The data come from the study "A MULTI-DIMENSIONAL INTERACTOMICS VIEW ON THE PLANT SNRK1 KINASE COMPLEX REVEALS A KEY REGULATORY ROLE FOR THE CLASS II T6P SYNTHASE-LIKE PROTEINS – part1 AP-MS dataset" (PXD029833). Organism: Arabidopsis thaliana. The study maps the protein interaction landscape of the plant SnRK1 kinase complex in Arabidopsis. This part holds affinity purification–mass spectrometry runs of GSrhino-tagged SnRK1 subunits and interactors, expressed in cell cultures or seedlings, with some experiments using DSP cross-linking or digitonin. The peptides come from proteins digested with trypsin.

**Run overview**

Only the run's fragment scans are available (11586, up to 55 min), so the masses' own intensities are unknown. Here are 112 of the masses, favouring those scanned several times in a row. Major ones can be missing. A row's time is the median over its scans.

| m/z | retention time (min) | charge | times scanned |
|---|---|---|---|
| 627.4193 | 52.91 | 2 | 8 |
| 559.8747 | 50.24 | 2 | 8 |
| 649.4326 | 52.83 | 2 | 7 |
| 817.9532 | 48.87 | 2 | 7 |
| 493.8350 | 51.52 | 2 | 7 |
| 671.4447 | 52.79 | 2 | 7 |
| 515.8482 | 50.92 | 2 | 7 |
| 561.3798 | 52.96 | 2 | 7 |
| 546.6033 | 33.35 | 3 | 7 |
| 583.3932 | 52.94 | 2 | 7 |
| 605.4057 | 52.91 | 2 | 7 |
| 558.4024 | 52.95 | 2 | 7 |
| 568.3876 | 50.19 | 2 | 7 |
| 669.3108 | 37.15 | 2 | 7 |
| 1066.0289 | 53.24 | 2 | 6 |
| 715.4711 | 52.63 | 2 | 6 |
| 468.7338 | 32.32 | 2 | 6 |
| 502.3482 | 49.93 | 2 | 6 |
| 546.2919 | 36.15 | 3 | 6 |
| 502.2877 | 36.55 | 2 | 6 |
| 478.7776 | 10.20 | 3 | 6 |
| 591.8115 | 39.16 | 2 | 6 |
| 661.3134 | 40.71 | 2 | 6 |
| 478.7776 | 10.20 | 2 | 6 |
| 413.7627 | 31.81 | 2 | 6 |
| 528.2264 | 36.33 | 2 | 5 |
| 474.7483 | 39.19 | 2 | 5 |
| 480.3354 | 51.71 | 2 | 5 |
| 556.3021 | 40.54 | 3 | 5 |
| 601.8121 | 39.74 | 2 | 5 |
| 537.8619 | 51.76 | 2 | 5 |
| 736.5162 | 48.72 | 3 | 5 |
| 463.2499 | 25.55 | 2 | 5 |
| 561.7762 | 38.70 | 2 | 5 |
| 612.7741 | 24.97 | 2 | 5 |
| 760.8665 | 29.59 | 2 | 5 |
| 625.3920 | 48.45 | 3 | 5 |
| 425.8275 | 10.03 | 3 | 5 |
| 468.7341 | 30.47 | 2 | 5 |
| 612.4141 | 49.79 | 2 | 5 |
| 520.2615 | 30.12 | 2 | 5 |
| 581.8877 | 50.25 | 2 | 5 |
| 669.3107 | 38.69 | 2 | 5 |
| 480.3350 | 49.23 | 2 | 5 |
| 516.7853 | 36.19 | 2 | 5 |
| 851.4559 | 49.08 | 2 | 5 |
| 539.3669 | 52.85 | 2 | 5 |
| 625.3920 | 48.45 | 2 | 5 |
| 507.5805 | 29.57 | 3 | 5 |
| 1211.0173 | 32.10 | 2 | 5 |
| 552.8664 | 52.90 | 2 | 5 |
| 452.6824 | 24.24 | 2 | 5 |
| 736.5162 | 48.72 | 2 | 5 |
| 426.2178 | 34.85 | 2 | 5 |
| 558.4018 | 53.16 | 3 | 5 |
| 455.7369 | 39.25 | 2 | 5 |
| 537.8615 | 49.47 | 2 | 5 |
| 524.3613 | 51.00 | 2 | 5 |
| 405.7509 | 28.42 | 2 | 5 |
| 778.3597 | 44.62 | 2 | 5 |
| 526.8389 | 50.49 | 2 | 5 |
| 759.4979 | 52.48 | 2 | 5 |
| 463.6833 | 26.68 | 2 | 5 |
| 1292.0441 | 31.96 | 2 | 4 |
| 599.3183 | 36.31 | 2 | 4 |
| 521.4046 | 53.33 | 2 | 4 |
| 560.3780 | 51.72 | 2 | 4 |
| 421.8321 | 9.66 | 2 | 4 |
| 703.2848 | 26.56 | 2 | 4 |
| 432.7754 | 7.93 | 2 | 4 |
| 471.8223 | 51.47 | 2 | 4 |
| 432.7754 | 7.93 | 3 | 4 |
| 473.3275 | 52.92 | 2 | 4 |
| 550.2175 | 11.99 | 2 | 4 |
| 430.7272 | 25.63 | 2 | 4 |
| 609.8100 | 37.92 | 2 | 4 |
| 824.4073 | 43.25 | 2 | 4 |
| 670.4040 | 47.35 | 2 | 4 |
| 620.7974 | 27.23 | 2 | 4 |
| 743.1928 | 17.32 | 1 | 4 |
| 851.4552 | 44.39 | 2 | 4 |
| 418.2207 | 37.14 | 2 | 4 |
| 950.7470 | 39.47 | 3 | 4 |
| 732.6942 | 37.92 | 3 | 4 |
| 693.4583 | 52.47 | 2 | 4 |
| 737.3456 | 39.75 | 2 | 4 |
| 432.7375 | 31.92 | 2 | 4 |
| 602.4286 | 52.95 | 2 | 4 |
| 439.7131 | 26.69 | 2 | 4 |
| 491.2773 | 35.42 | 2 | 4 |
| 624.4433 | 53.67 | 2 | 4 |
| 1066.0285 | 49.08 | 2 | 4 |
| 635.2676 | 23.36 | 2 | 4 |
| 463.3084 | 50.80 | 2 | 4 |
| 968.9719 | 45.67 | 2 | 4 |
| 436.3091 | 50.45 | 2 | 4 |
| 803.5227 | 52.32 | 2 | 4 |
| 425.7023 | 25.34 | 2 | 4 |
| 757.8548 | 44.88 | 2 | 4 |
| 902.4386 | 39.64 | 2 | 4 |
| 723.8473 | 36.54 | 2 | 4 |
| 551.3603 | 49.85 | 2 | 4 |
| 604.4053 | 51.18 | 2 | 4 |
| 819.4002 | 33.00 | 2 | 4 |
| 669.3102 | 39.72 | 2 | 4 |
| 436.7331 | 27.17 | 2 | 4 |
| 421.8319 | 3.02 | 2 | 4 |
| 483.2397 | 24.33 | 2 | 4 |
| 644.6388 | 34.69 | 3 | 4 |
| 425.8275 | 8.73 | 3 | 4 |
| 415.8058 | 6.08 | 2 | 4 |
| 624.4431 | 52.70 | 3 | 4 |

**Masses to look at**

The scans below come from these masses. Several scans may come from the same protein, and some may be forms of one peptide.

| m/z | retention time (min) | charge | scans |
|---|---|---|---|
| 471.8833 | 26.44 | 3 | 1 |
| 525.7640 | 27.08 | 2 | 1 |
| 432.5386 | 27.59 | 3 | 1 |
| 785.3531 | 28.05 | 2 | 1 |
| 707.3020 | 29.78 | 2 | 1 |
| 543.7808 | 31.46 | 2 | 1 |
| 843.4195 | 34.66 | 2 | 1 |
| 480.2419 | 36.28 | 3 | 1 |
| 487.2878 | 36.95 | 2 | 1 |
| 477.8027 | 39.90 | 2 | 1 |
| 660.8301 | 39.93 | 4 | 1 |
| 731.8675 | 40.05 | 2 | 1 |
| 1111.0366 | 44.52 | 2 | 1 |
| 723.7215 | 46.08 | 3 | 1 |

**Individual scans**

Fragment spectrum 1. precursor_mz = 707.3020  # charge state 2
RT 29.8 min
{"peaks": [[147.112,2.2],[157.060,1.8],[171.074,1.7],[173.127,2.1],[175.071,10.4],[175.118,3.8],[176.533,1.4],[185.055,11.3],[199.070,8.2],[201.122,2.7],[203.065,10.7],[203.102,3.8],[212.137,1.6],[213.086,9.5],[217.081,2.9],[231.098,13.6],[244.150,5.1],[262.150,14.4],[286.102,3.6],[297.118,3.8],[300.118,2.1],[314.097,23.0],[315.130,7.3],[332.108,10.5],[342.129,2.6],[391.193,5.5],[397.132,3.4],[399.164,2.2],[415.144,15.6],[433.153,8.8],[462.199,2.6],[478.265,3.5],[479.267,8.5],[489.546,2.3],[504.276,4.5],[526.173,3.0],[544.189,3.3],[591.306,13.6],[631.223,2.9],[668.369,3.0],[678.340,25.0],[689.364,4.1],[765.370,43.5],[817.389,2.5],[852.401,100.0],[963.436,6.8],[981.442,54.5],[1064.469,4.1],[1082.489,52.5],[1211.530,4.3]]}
Call: DSETESSSSLESR
Confidence: high, 99%
Lower-ranked matches: none
From: Protein TONNEAU 1a (TON1A, Q9FQ25)
Matched peaks: [(173.127, "int SL-28"), (175.071, "a2"), (175.118, "y1"), (185.055, "b2-18"), (199.070, "int SE-18"), (201.122, "int SL"), (203.065, "b2"), (203.102, "int ET-28"), (213.086, "int ET-18"), (217.081, "int SE"), (231.098, "int ET"), (262.150, "y2"), (314.097, "b3-18"), (332.108, "b3"), (391.193, "y3"), (415.144, "b4-18"), (433.153, "b4"), (504.276, "y4"), (544.189, "b5-18"), (591.306, "y5"), (631.223, "b6-18"), (678.340, "y6"), (765.370, "y7"), (852.401, "y8"), (963.436, "y9-18"), (981.442, "y9"), (1082.489, "y10"), (1211.530, "y11")]

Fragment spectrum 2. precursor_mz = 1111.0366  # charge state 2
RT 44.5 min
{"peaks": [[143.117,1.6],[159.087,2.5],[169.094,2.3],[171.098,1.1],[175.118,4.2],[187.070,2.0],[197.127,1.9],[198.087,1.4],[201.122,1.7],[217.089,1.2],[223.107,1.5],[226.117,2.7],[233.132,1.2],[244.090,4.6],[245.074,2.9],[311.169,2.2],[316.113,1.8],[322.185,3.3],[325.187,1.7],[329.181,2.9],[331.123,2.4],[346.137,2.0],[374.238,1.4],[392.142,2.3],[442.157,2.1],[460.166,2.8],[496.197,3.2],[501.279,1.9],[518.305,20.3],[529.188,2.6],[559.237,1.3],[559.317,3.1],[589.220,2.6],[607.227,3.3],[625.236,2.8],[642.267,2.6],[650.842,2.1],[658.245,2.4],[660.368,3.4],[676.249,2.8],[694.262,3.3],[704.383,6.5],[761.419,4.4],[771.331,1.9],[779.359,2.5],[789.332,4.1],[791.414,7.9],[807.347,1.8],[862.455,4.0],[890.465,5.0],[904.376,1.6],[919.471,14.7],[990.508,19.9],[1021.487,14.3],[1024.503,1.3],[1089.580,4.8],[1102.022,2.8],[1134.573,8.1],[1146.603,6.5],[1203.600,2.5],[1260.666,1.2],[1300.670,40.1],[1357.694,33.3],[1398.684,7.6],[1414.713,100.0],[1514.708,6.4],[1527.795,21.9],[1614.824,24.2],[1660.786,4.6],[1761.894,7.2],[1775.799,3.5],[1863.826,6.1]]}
Call: GSADEFSIGGPGGVAGASWPVFR
Confidence: high, 99%
Lower-ranked matches: none
From: Eukaryotic translation initiation factor 3 subunit B (TIF3B1, Q9C5Z1)
Matched peaks: [(175.118, "y1"), (187.070, "int AD"), (197.127, "int PV"), (198.087, "b3-18"), (201.122, "int SI"), (245.074, "int DE"), (311.169, "int PGGV"), (316.113, "int ADE"), (322.185, "y2"), (325.187, "int IGGP"), (331.123, "b4"), (392.142, "int DEF"), (442.157, "b5-18"), (460.166, "b5"), (501.279, "y4-17"), (518.305, "y4"), (589.220, "b6-18"), (607.227, "b6"), (650.842, "y13^2"), (676.249, "b7-18"), (694.262, "b7"), (704.383, "y5"), (789.332, "b8-18"), (791.414, "y6"), (807.347, "b8"), (862.455, "y7"), (919.471, "y8"), (990.508, "y9"), (1089.580, "y10"), (1102.022, "precursor-18^2"), (1146.603, "y11"), (1300.670, "y13"), (1357.694, "y14"), (1414.713, "y15"), (1527.795, "y16"), (1614.824, "y17"), (1761.894, "y18")]

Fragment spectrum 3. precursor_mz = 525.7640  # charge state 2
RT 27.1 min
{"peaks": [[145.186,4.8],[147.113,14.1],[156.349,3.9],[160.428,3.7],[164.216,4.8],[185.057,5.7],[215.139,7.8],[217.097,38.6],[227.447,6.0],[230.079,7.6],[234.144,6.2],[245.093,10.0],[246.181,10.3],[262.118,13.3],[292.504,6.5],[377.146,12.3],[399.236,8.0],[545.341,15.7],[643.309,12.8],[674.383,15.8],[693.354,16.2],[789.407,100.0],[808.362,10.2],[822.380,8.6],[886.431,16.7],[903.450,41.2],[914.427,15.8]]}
Call: FNDEGNKVK
Confidence: high, 99%
Lower-ranked matches: none
From: Eukaryotic translation initiation factor 3 subunit G (AT9943_LOCUS10712, A0A7G2EKT1)
Matched peaks: [(147.113, "y1"), (230.079, "int ND"), (245.093, "b2-17"), (246.181, "y2"), (262.118, "b2"), (377.146, "b3"), (399.236, "int GNKV"), (545.341, "y5"), (674.383, "y6"), (789.407, "y7"), (886.431, "y8-17"), (903.450, "y8")]

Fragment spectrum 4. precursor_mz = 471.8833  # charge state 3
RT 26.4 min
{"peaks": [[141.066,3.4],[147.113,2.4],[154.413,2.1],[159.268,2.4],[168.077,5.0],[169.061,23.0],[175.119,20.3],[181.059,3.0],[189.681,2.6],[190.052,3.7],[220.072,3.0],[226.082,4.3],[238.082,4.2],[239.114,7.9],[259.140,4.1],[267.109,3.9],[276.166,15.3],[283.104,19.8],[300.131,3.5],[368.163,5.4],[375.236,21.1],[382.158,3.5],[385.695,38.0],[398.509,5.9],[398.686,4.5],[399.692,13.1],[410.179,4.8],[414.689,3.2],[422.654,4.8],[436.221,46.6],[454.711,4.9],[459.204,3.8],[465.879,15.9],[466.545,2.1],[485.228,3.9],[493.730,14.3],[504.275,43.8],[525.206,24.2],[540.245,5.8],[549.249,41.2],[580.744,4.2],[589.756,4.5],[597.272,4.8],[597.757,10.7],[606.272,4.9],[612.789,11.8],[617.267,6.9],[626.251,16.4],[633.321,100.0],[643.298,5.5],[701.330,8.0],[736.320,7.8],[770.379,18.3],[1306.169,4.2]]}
Call: QGNQDTHEEVTR
Confidence: high, 99%
Lower-ranked matches: none
From: Protein TONNEAU 1a (TON1A, Q9FQ25)
Matched peaks: [(168.077, "b2-18"), (169.061, "b2-17"), (175.119, "y1"), (239.114, "int TH"), (259.140, "y2-17"), (267.109, "int HE"), (276.166, "y2"), (283.104, "b3-17"), (300.131, "b3"), (375.236, "y3"), (382.158, "b7-18^2"), (385.695, "y6^2"), (410.179, "b4-18"), (436.221, "y7^2"), (465.879, "precursor-18^3"), (493.730, "y8^2"), (504.275, "y4"), (525.206, "b5-18"), (549.249, "y9-17^2"), (606.272, "y10-17^2"), (626.251, "b6-18"), (633.321, "y5"), (643.298, "y11^2"), (770.379, "y6")]

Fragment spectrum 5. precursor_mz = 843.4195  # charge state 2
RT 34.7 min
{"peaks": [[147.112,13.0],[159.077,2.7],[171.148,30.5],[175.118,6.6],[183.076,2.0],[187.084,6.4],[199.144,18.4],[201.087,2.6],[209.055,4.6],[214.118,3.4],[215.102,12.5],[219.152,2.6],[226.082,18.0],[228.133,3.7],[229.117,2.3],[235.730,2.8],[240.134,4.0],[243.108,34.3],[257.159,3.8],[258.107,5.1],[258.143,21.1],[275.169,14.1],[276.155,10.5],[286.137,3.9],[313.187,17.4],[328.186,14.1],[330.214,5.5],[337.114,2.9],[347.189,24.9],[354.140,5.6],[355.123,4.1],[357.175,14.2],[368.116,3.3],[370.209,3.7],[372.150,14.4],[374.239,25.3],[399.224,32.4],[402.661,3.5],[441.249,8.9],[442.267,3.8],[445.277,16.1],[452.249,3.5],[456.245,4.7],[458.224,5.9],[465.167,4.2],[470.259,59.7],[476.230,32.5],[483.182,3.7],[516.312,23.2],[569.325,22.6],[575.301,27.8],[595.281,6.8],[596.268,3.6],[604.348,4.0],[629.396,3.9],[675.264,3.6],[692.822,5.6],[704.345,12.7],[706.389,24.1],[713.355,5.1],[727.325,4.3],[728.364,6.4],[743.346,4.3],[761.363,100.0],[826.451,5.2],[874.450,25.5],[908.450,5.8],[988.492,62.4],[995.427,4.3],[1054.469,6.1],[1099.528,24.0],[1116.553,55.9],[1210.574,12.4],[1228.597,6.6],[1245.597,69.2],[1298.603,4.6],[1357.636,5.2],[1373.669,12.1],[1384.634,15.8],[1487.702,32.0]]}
Call: VVNQEQNLGEVEAEK
Confidence: high, 99%
Lower-ranked matches: none
From: Small acidic protein-like domain-containing protein (C24_LOCUS15931, A0A5S9XLF1)
Matched peaks: [(147.112, "y1"), (171.148, "a2"), (183.076, "int EA-18"), (199.144, "b2"), (201.087, "int EA"), (214.118, "int VN"), (228.133, "int NL"), (229.117, "int EV"), (243.108, "int NQ"), (258.107, "int QE"), (258.143, "y2-18"), (276.155, "y2"), (286.137, "int GEV"), (313.187, "b3"), (347.189, "y3"), (354.140, "int NQE-18"), (372.150, "int NQE"), (399.224, "int LGEV"), (441.249, "b4"), (458.224, "y4-18"), (476.230, "y4"), (575.301, "y5"), (704.345, "y6"), (743.346, "y7-18"), (761.363, "y7"), (874.450, "y8"), (908.450, "b8-17"), (988.492, "y9"), (1099.528, "y10-17"), (1116.553, "y10"), (1245.597, "y11"), (1373.669, "y12"), (1487.702, "y13")]

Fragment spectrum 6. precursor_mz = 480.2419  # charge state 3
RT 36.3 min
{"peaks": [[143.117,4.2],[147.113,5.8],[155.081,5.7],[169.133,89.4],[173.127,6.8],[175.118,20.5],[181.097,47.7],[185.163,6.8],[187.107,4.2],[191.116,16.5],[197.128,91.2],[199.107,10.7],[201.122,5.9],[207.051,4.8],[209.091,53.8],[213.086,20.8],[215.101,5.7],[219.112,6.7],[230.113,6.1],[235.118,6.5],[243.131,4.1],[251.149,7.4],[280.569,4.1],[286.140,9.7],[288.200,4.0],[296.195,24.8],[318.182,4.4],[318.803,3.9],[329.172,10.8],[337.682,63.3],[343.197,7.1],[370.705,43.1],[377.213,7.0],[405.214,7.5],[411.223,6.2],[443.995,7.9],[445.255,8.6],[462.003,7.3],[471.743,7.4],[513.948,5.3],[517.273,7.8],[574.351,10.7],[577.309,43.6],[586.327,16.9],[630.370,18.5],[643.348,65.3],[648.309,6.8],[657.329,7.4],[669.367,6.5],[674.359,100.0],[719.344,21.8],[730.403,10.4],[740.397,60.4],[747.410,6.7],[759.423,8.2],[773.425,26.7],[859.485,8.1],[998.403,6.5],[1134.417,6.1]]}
Call: no reliable match

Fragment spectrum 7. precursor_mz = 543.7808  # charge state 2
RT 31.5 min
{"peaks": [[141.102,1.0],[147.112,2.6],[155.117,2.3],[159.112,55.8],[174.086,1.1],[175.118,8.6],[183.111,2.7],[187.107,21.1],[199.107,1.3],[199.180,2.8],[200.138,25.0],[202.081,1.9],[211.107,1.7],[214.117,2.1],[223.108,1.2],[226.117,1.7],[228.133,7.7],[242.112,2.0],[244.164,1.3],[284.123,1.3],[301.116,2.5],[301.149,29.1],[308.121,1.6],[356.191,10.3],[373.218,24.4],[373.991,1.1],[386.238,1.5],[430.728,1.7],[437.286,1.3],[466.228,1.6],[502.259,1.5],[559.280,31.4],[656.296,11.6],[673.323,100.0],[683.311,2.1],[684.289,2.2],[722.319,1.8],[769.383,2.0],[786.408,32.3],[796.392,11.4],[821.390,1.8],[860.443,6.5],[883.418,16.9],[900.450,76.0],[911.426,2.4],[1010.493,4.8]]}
Call: SVNINGEPTR
Confidence: high, 99%
Lower-ranked matches: none
From: DNA-damage-repair/toleration protein 111 (DRT111, P42698)
Matched peaks: [(159.112, "a2"), (175.118, "y1"), (187.107, "b2"), (199.107, "int PT"), (200.138, "int NI-28"), (214.117, "int VN"), (228.133, "int NI"), (284.123, "b3-17"), (301.149, "b3"), (356.191, "y3-17"), (373.218, "y3"), (502.259, "y4"), (559.280, "y5"), (656.296, "y6-17"), (673.323, "y6"), (769.383, "y7-17"), (786.408, "y7"), (883.418, "y8-17"), (900.450, "y8")]

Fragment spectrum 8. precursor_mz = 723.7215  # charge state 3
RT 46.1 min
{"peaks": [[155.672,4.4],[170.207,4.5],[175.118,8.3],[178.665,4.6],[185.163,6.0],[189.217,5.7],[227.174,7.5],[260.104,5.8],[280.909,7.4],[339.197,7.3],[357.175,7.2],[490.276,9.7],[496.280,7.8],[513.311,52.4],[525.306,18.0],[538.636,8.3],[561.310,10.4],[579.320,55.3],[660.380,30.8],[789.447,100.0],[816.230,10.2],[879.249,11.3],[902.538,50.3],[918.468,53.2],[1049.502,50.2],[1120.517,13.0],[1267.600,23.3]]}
Call: HGVITAPILFAMEEFPQLR
Confidence: high, 99%
Lower-ranked matches: none
From: Solanesyl diphosphate synthase 3, chloroplastic/mitochondrial (SPS3, Q5HZ00)
Matched peaks: [(175.118, "y1"), (227.174, "int IL"), (339.197, "int PQL"), (490.276, "b5-18"), (496.280, "y4-17"), (513.311, "y4"), (525.306, "b10^2"), (561.310, "b6-18"), (579.320, "b6"), (660.380, "y5"), (789.447, "b8"), (902.538, "b9"), (918.468, "y7"), (1049.502, "y8"), (1267.600, "y10")]

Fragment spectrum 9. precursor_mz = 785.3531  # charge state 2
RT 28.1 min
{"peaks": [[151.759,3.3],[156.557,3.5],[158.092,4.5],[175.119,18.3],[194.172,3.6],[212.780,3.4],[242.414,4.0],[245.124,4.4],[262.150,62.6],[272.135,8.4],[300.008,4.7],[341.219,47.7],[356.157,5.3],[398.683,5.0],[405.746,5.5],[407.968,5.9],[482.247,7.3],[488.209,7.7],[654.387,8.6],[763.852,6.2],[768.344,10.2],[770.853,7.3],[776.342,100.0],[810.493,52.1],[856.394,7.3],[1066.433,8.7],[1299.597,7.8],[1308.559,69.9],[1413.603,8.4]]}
Compared with scan 1, the neutral mass is about 156.10 Da heavier. Recurring here: scan 1's y1 and y2. Shifted by that mass: scan 1's b3 to 488.209 (b4 here).
Call: RDSETESSSSLESR
Confidence: fairly high, 90%
Lower-ranked matches: none
From: Protein TONNEAU 1a (TON1A, Q9FQ25)
Matched peaks: [(158.092, "y1-17"), (175.119, "y1"), (245.124, "y2-17"), (262.150, "y2"), (272.135, "b2"), (488.209, "b4"), (776.342, "precursor-18^2"), (1066.433, "b10"), (1308.559, "b12"), (1413.603, "y13")]

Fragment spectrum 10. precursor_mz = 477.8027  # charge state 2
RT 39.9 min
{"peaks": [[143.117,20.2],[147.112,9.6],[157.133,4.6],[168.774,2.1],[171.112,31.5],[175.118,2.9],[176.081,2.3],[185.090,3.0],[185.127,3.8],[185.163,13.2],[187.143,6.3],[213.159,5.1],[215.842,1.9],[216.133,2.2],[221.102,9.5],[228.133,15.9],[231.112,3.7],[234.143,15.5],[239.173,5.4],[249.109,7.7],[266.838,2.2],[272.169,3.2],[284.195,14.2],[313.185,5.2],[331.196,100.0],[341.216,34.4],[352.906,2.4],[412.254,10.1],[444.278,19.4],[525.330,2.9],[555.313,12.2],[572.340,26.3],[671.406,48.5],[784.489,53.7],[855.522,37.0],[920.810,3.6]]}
Call: VALVQIPSK
Confidence: high, 99%
Lower-ranked matches: none
From: Eukaryotic translation initiation factor 3 subunit B (TIF3B1, Q9C5Z1)
Matched peaks: [(143.117, "a2"), (147.112, "y1"), (157.133, "int AL-28"), (171.112, "b2"), (185.090, "int PS"), (185.127, "int AL"), (185.163, "int LV-28"), (213.159, "int LV"), (216.133, "y2-18"), (228.133, "int VQ"), (234.143, "y2"), (284.195, "b3"), (313.185, "y3-18"), (331.196, "y3"), (341.216, "int LVQ"), (412.254, "int ALVQ"), (444.278, "y4"), (555.313, "y5-17"), (572.340, "y5"), (671.406, "y6"), (784.489, "y7"), (855.522, "y8")]

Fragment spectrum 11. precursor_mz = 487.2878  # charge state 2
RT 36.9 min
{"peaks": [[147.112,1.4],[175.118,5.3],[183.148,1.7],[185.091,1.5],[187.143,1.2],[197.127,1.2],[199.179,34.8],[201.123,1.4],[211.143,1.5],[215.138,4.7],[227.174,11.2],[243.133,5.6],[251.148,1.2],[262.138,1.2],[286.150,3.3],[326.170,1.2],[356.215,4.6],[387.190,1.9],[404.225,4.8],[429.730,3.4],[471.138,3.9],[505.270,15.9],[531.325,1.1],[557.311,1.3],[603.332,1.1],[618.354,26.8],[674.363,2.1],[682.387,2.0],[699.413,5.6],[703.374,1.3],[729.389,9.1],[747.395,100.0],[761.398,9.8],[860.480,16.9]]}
Call: IIELTTQR
Confidence: high, 99%
Lower-ranked matches: none
From: Multiple organellar RNA editing factor 5, chloroplastic/mitochondrial (MORF5, Q9C7Y2)
Matched peaks: [(175.118, "y1"), (187.143, "int LT-28"), (197.127, "int LT-18"), (199.179, "a2"), (215.138, "int LT"), (227.174, "b2"), (243.133, "int IE"), (286.150, "y2-17"), (356.215, "b3"), (404.225, "y3"), (505.270, "y4"), (618.354, "y5"), (729.389, "y6-18"), (747.395, "y6"), (860.480, "y7")]

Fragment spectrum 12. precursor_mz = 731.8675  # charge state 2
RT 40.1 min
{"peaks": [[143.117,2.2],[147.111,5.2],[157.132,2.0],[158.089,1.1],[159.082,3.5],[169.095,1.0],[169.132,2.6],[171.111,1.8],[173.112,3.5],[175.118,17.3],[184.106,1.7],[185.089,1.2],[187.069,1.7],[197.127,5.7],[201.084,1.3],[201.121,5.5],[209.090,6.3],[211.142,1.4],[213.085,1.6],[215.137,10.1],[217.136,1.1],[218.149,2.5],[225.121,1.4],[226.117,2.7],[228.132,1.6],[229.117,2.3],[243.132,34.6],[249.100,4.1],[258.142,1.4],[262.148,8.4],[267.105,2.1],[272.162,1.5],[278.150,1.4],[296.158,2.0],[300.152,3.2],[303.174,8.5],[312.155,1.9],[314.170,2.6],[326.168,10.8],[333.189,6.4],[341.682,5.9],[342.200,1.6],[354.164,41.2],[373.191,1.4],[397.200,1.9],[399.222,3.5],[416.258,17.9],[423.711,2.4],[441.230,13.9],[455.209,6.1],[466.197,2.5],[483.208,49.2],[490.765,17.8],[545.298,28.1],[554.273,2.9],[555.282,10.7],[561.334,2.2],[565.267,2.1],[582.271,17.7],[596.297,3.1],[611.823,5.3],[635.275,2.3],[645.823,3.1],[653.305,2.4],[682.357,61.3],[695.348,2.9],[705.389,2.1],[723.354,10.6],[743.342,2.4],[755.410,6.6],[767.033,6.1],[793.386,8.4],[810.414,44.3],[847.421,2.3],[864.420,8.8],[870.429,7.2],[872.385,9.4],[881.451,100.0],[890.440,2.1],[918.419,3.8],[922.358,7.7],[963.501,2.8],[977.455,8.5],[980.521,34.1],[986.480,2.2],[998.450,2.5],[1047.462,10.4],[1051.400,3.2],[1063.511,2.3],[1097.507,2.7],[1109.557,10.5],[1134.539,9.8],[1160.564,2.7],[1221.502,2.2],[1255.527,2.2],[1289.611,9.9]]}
Call: [Gln->pyro-Glu]-QELEVAQHELQR
Confidence: high, 99%
Lower-ranked matches: none
From: Protein FLX-like 1 (FLXL1, Q93V84)
Matched peaks: [(143.117, "int VA-28"), (158.089, "y1-17"), (171.111, "int VA"), (175.118, "y1"), (201.121, "int EV-28"), (213.085, "a2"), (215.137, "int EL-28"), (225.121, "int EL-18"), (229.117, "int EV"), (243.132, "int EL"), (267.105, "int HE"), (300.152, "int EVA"), (303.174, "y2"), (326.168, "a3"), (342.200, "int LEV"), (354.164, "b3"), (397.200, "y6-17^2"), (416.258, "y3"), (441.230, "y7^2"), (455.209, "a4"), (466.197, "int AQHE"), (483.208, "b4"), (490.765, "y8^2"), (545.298, "y4"), (554.273, "a5"), (555.282, "y9^2"), (582.271, "b5"), (611.823, "y10^2"), (653.305, "b6"), (682.357, "y5"), (723.354, "precursor-17^2"), (793.386, "y6-17"), (810.414, "y6"), (864.420, "y7-17"), (881.451, "y7"), (918.419, "b8"), (963.501, "y8-17"), (980.521, "y8"), (1047.462, "b9"), (1109.557, "y9"), (1160.564, "b10")]

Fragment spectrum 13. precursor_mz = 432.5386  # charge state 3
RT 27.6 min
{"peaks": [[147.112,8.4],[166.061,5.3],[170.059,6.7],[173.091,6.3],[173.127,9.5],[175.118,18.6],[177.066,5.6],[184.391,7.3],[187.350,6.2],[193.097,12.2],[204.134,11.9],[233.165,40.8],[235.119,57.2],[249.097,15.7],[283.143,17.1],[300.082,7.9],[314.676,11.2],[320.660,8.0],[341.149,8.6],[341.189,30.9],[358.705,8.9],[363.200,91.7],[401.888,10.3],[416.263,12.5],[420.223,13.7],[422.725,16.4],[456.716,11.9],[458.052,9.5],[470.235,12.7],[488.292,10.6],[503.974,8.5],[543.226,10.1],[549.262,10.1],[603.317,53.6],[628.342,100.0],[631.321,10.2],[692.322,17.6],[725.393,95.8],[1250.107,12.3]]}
Call: KGYAENYEHGK
Confidence: fairly high, 90%
Lower-ranked matches: none
From: Protein FLX-like 1 (FLXL1, Q93V84)
Matched peaks: [(147.112, "y1"), (204.134, "y2"), (341.189, "y3"), (420.223, "b4"), (470.235, "y4"), (549.262, "b5")]

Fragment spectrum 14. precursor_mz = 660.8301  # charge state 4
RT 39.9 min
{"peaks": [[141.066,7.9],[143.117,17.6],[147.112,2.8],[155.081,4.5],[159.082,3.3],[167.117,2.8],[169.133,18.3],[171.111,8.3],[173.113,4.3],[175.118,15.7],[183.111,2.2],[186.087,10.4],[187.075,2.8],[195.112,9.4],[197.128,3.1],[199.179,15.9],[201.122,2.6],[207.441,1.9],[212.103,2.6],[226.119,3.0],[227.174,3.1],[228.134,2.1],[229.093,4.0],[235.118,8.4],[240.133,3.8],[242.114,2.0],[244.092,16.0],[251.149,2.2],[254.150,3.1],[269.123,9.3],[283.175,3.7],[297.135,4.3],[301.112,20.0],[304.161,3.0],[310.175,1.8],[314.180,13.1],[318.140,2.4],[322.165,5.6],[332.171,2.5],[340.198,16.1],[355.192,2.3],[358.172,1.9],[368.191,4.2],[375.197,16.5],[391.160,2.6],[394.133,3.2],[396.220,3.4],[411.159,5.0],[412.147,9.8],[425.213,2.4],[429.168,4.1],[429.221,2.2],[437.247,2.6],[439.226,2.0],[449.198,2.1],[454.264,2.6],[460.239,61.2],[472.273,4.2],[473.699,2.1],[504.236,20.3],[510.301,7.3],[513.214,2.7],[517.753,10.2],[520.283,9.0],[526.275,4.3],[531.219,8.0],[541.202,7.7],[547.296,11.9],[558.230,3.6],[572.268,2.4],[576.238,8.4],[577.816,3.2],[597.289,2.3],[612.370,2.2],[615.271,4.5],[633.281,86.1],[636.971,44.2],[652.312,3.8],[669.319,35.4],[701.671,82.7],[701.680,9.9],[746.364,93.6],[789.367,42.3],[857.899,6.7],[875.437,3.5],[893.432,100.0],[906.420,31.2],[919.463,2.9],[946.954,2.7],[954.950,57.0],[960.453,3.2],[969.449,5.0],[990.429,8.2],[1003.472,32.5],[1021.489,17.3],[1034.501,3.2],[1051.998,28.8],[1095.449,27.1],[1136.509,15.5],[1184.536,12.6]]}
Call: GLGGGPVPPPPHPSMIDDSREPQFR
Confidence: high, 99%
Lower-ranked matches: none
From: Protein FLX-like 1 (FLXL1, Q93V84)
Matched peaks: [(143.117, "a2"), (155.081, "int GP"), (167.117, "int PP-28"), (169.133, "int PV-28"), (171.111, "b2"), (175.118, "y1"), (195.112, "int PP"), (197.128, "int PV"), (212.103, "int GGP"), (226.119, "int PQ"), (228.134, "b3"), (235.118, "int PH"), (254.150, "int GPV"), (269.123, "int GGGP"), (332.171, "int PPH"), (429.221, "int PPPH"), (439.226, "b6"), (460.239, "y7^2"), (517.753, "y8^2"), (520.283, "b7-18"), (526.275, "int PPPPH"), (547.296, "y4"), (572.268, "y14^3"), (636.971, "y16^3"), (669.319, "y17^3"), (701.671, "y18^3"), (789.367, "y13^2"), (857.899, "y14^2"), (906.420, "y15^2"), (919.463, "y7"), (954.950, "y16^2"), (1003.472, "y17^2"), (1034.501, "y8"), (1051.998, "y18^2")]

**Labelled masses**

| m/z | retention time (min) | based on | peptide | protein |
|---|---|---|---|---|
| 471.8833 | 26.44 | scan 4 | QGNQDTHEEVTR | TON1A |
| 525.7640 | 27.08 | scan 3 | FNDEGNKVK | Eukaryotic translation initiation factor 3 subunit G (A0A7G2EKT1) |
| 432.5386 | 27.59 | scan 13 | KGYAENYEHGK | FLXL1 |
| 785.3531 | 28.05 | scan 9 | RDSETESSSSLESR | TON1A |
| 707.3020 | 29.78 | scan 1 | DSETESSSSLESR | TON1A |
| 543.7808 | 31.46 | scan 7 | SVNINGEPTR | DRT111 |
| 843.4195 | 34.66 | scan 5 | VVNQEQNLGEVEAEK | Small acidic protein-like domain-containing protein (A0A5S9XLF1) |
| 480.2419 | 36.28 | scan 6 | unassigned | - |
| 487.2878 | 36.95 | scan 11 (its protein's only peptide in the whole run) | IIELTTQR | MORF5 (rests on one peptide) |
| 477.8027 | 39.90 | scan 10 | VALVQIPSK | TIF3B1 |
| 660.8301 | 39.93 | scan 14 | GLGGGPVPPPPHPSMIDDSREPQFR | FLXL1 |
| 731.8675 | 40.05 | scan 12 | [Gln->pyro-Glu]-QELEVAQHELQR | FLXL1 |
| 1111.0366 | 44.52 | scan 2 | GSADEFSIGGPGGVAGASWPVFR | TIF3B1 |
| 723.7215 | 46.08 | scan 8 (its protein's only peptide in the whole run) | HGVITAPILFAMEEFPQLR | SPS3 (rests on one peptide) |

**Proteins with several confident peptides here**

- Scans 1, 4 and 9: 3 peptides of Protein TONNEAU 1a (TON1A, Q9FQ25). These scans cover residues 156-169 and 214-225 of its 260 residues.
- Scans 2 and 10: 2 peptides of Eukaryotic translation initiation factor 3 subunit B (TIF3B1, Q9C5Z1). These scans cover residues 299-321 and 388-396 of its 712 residues.
- Scans 12, 13 and 14: 3 peptides of Protein FLX-like 1 (FLXL1, Q93V84). These scans cover residues 33-57, 100-111 and 215-225 of its 331 residues.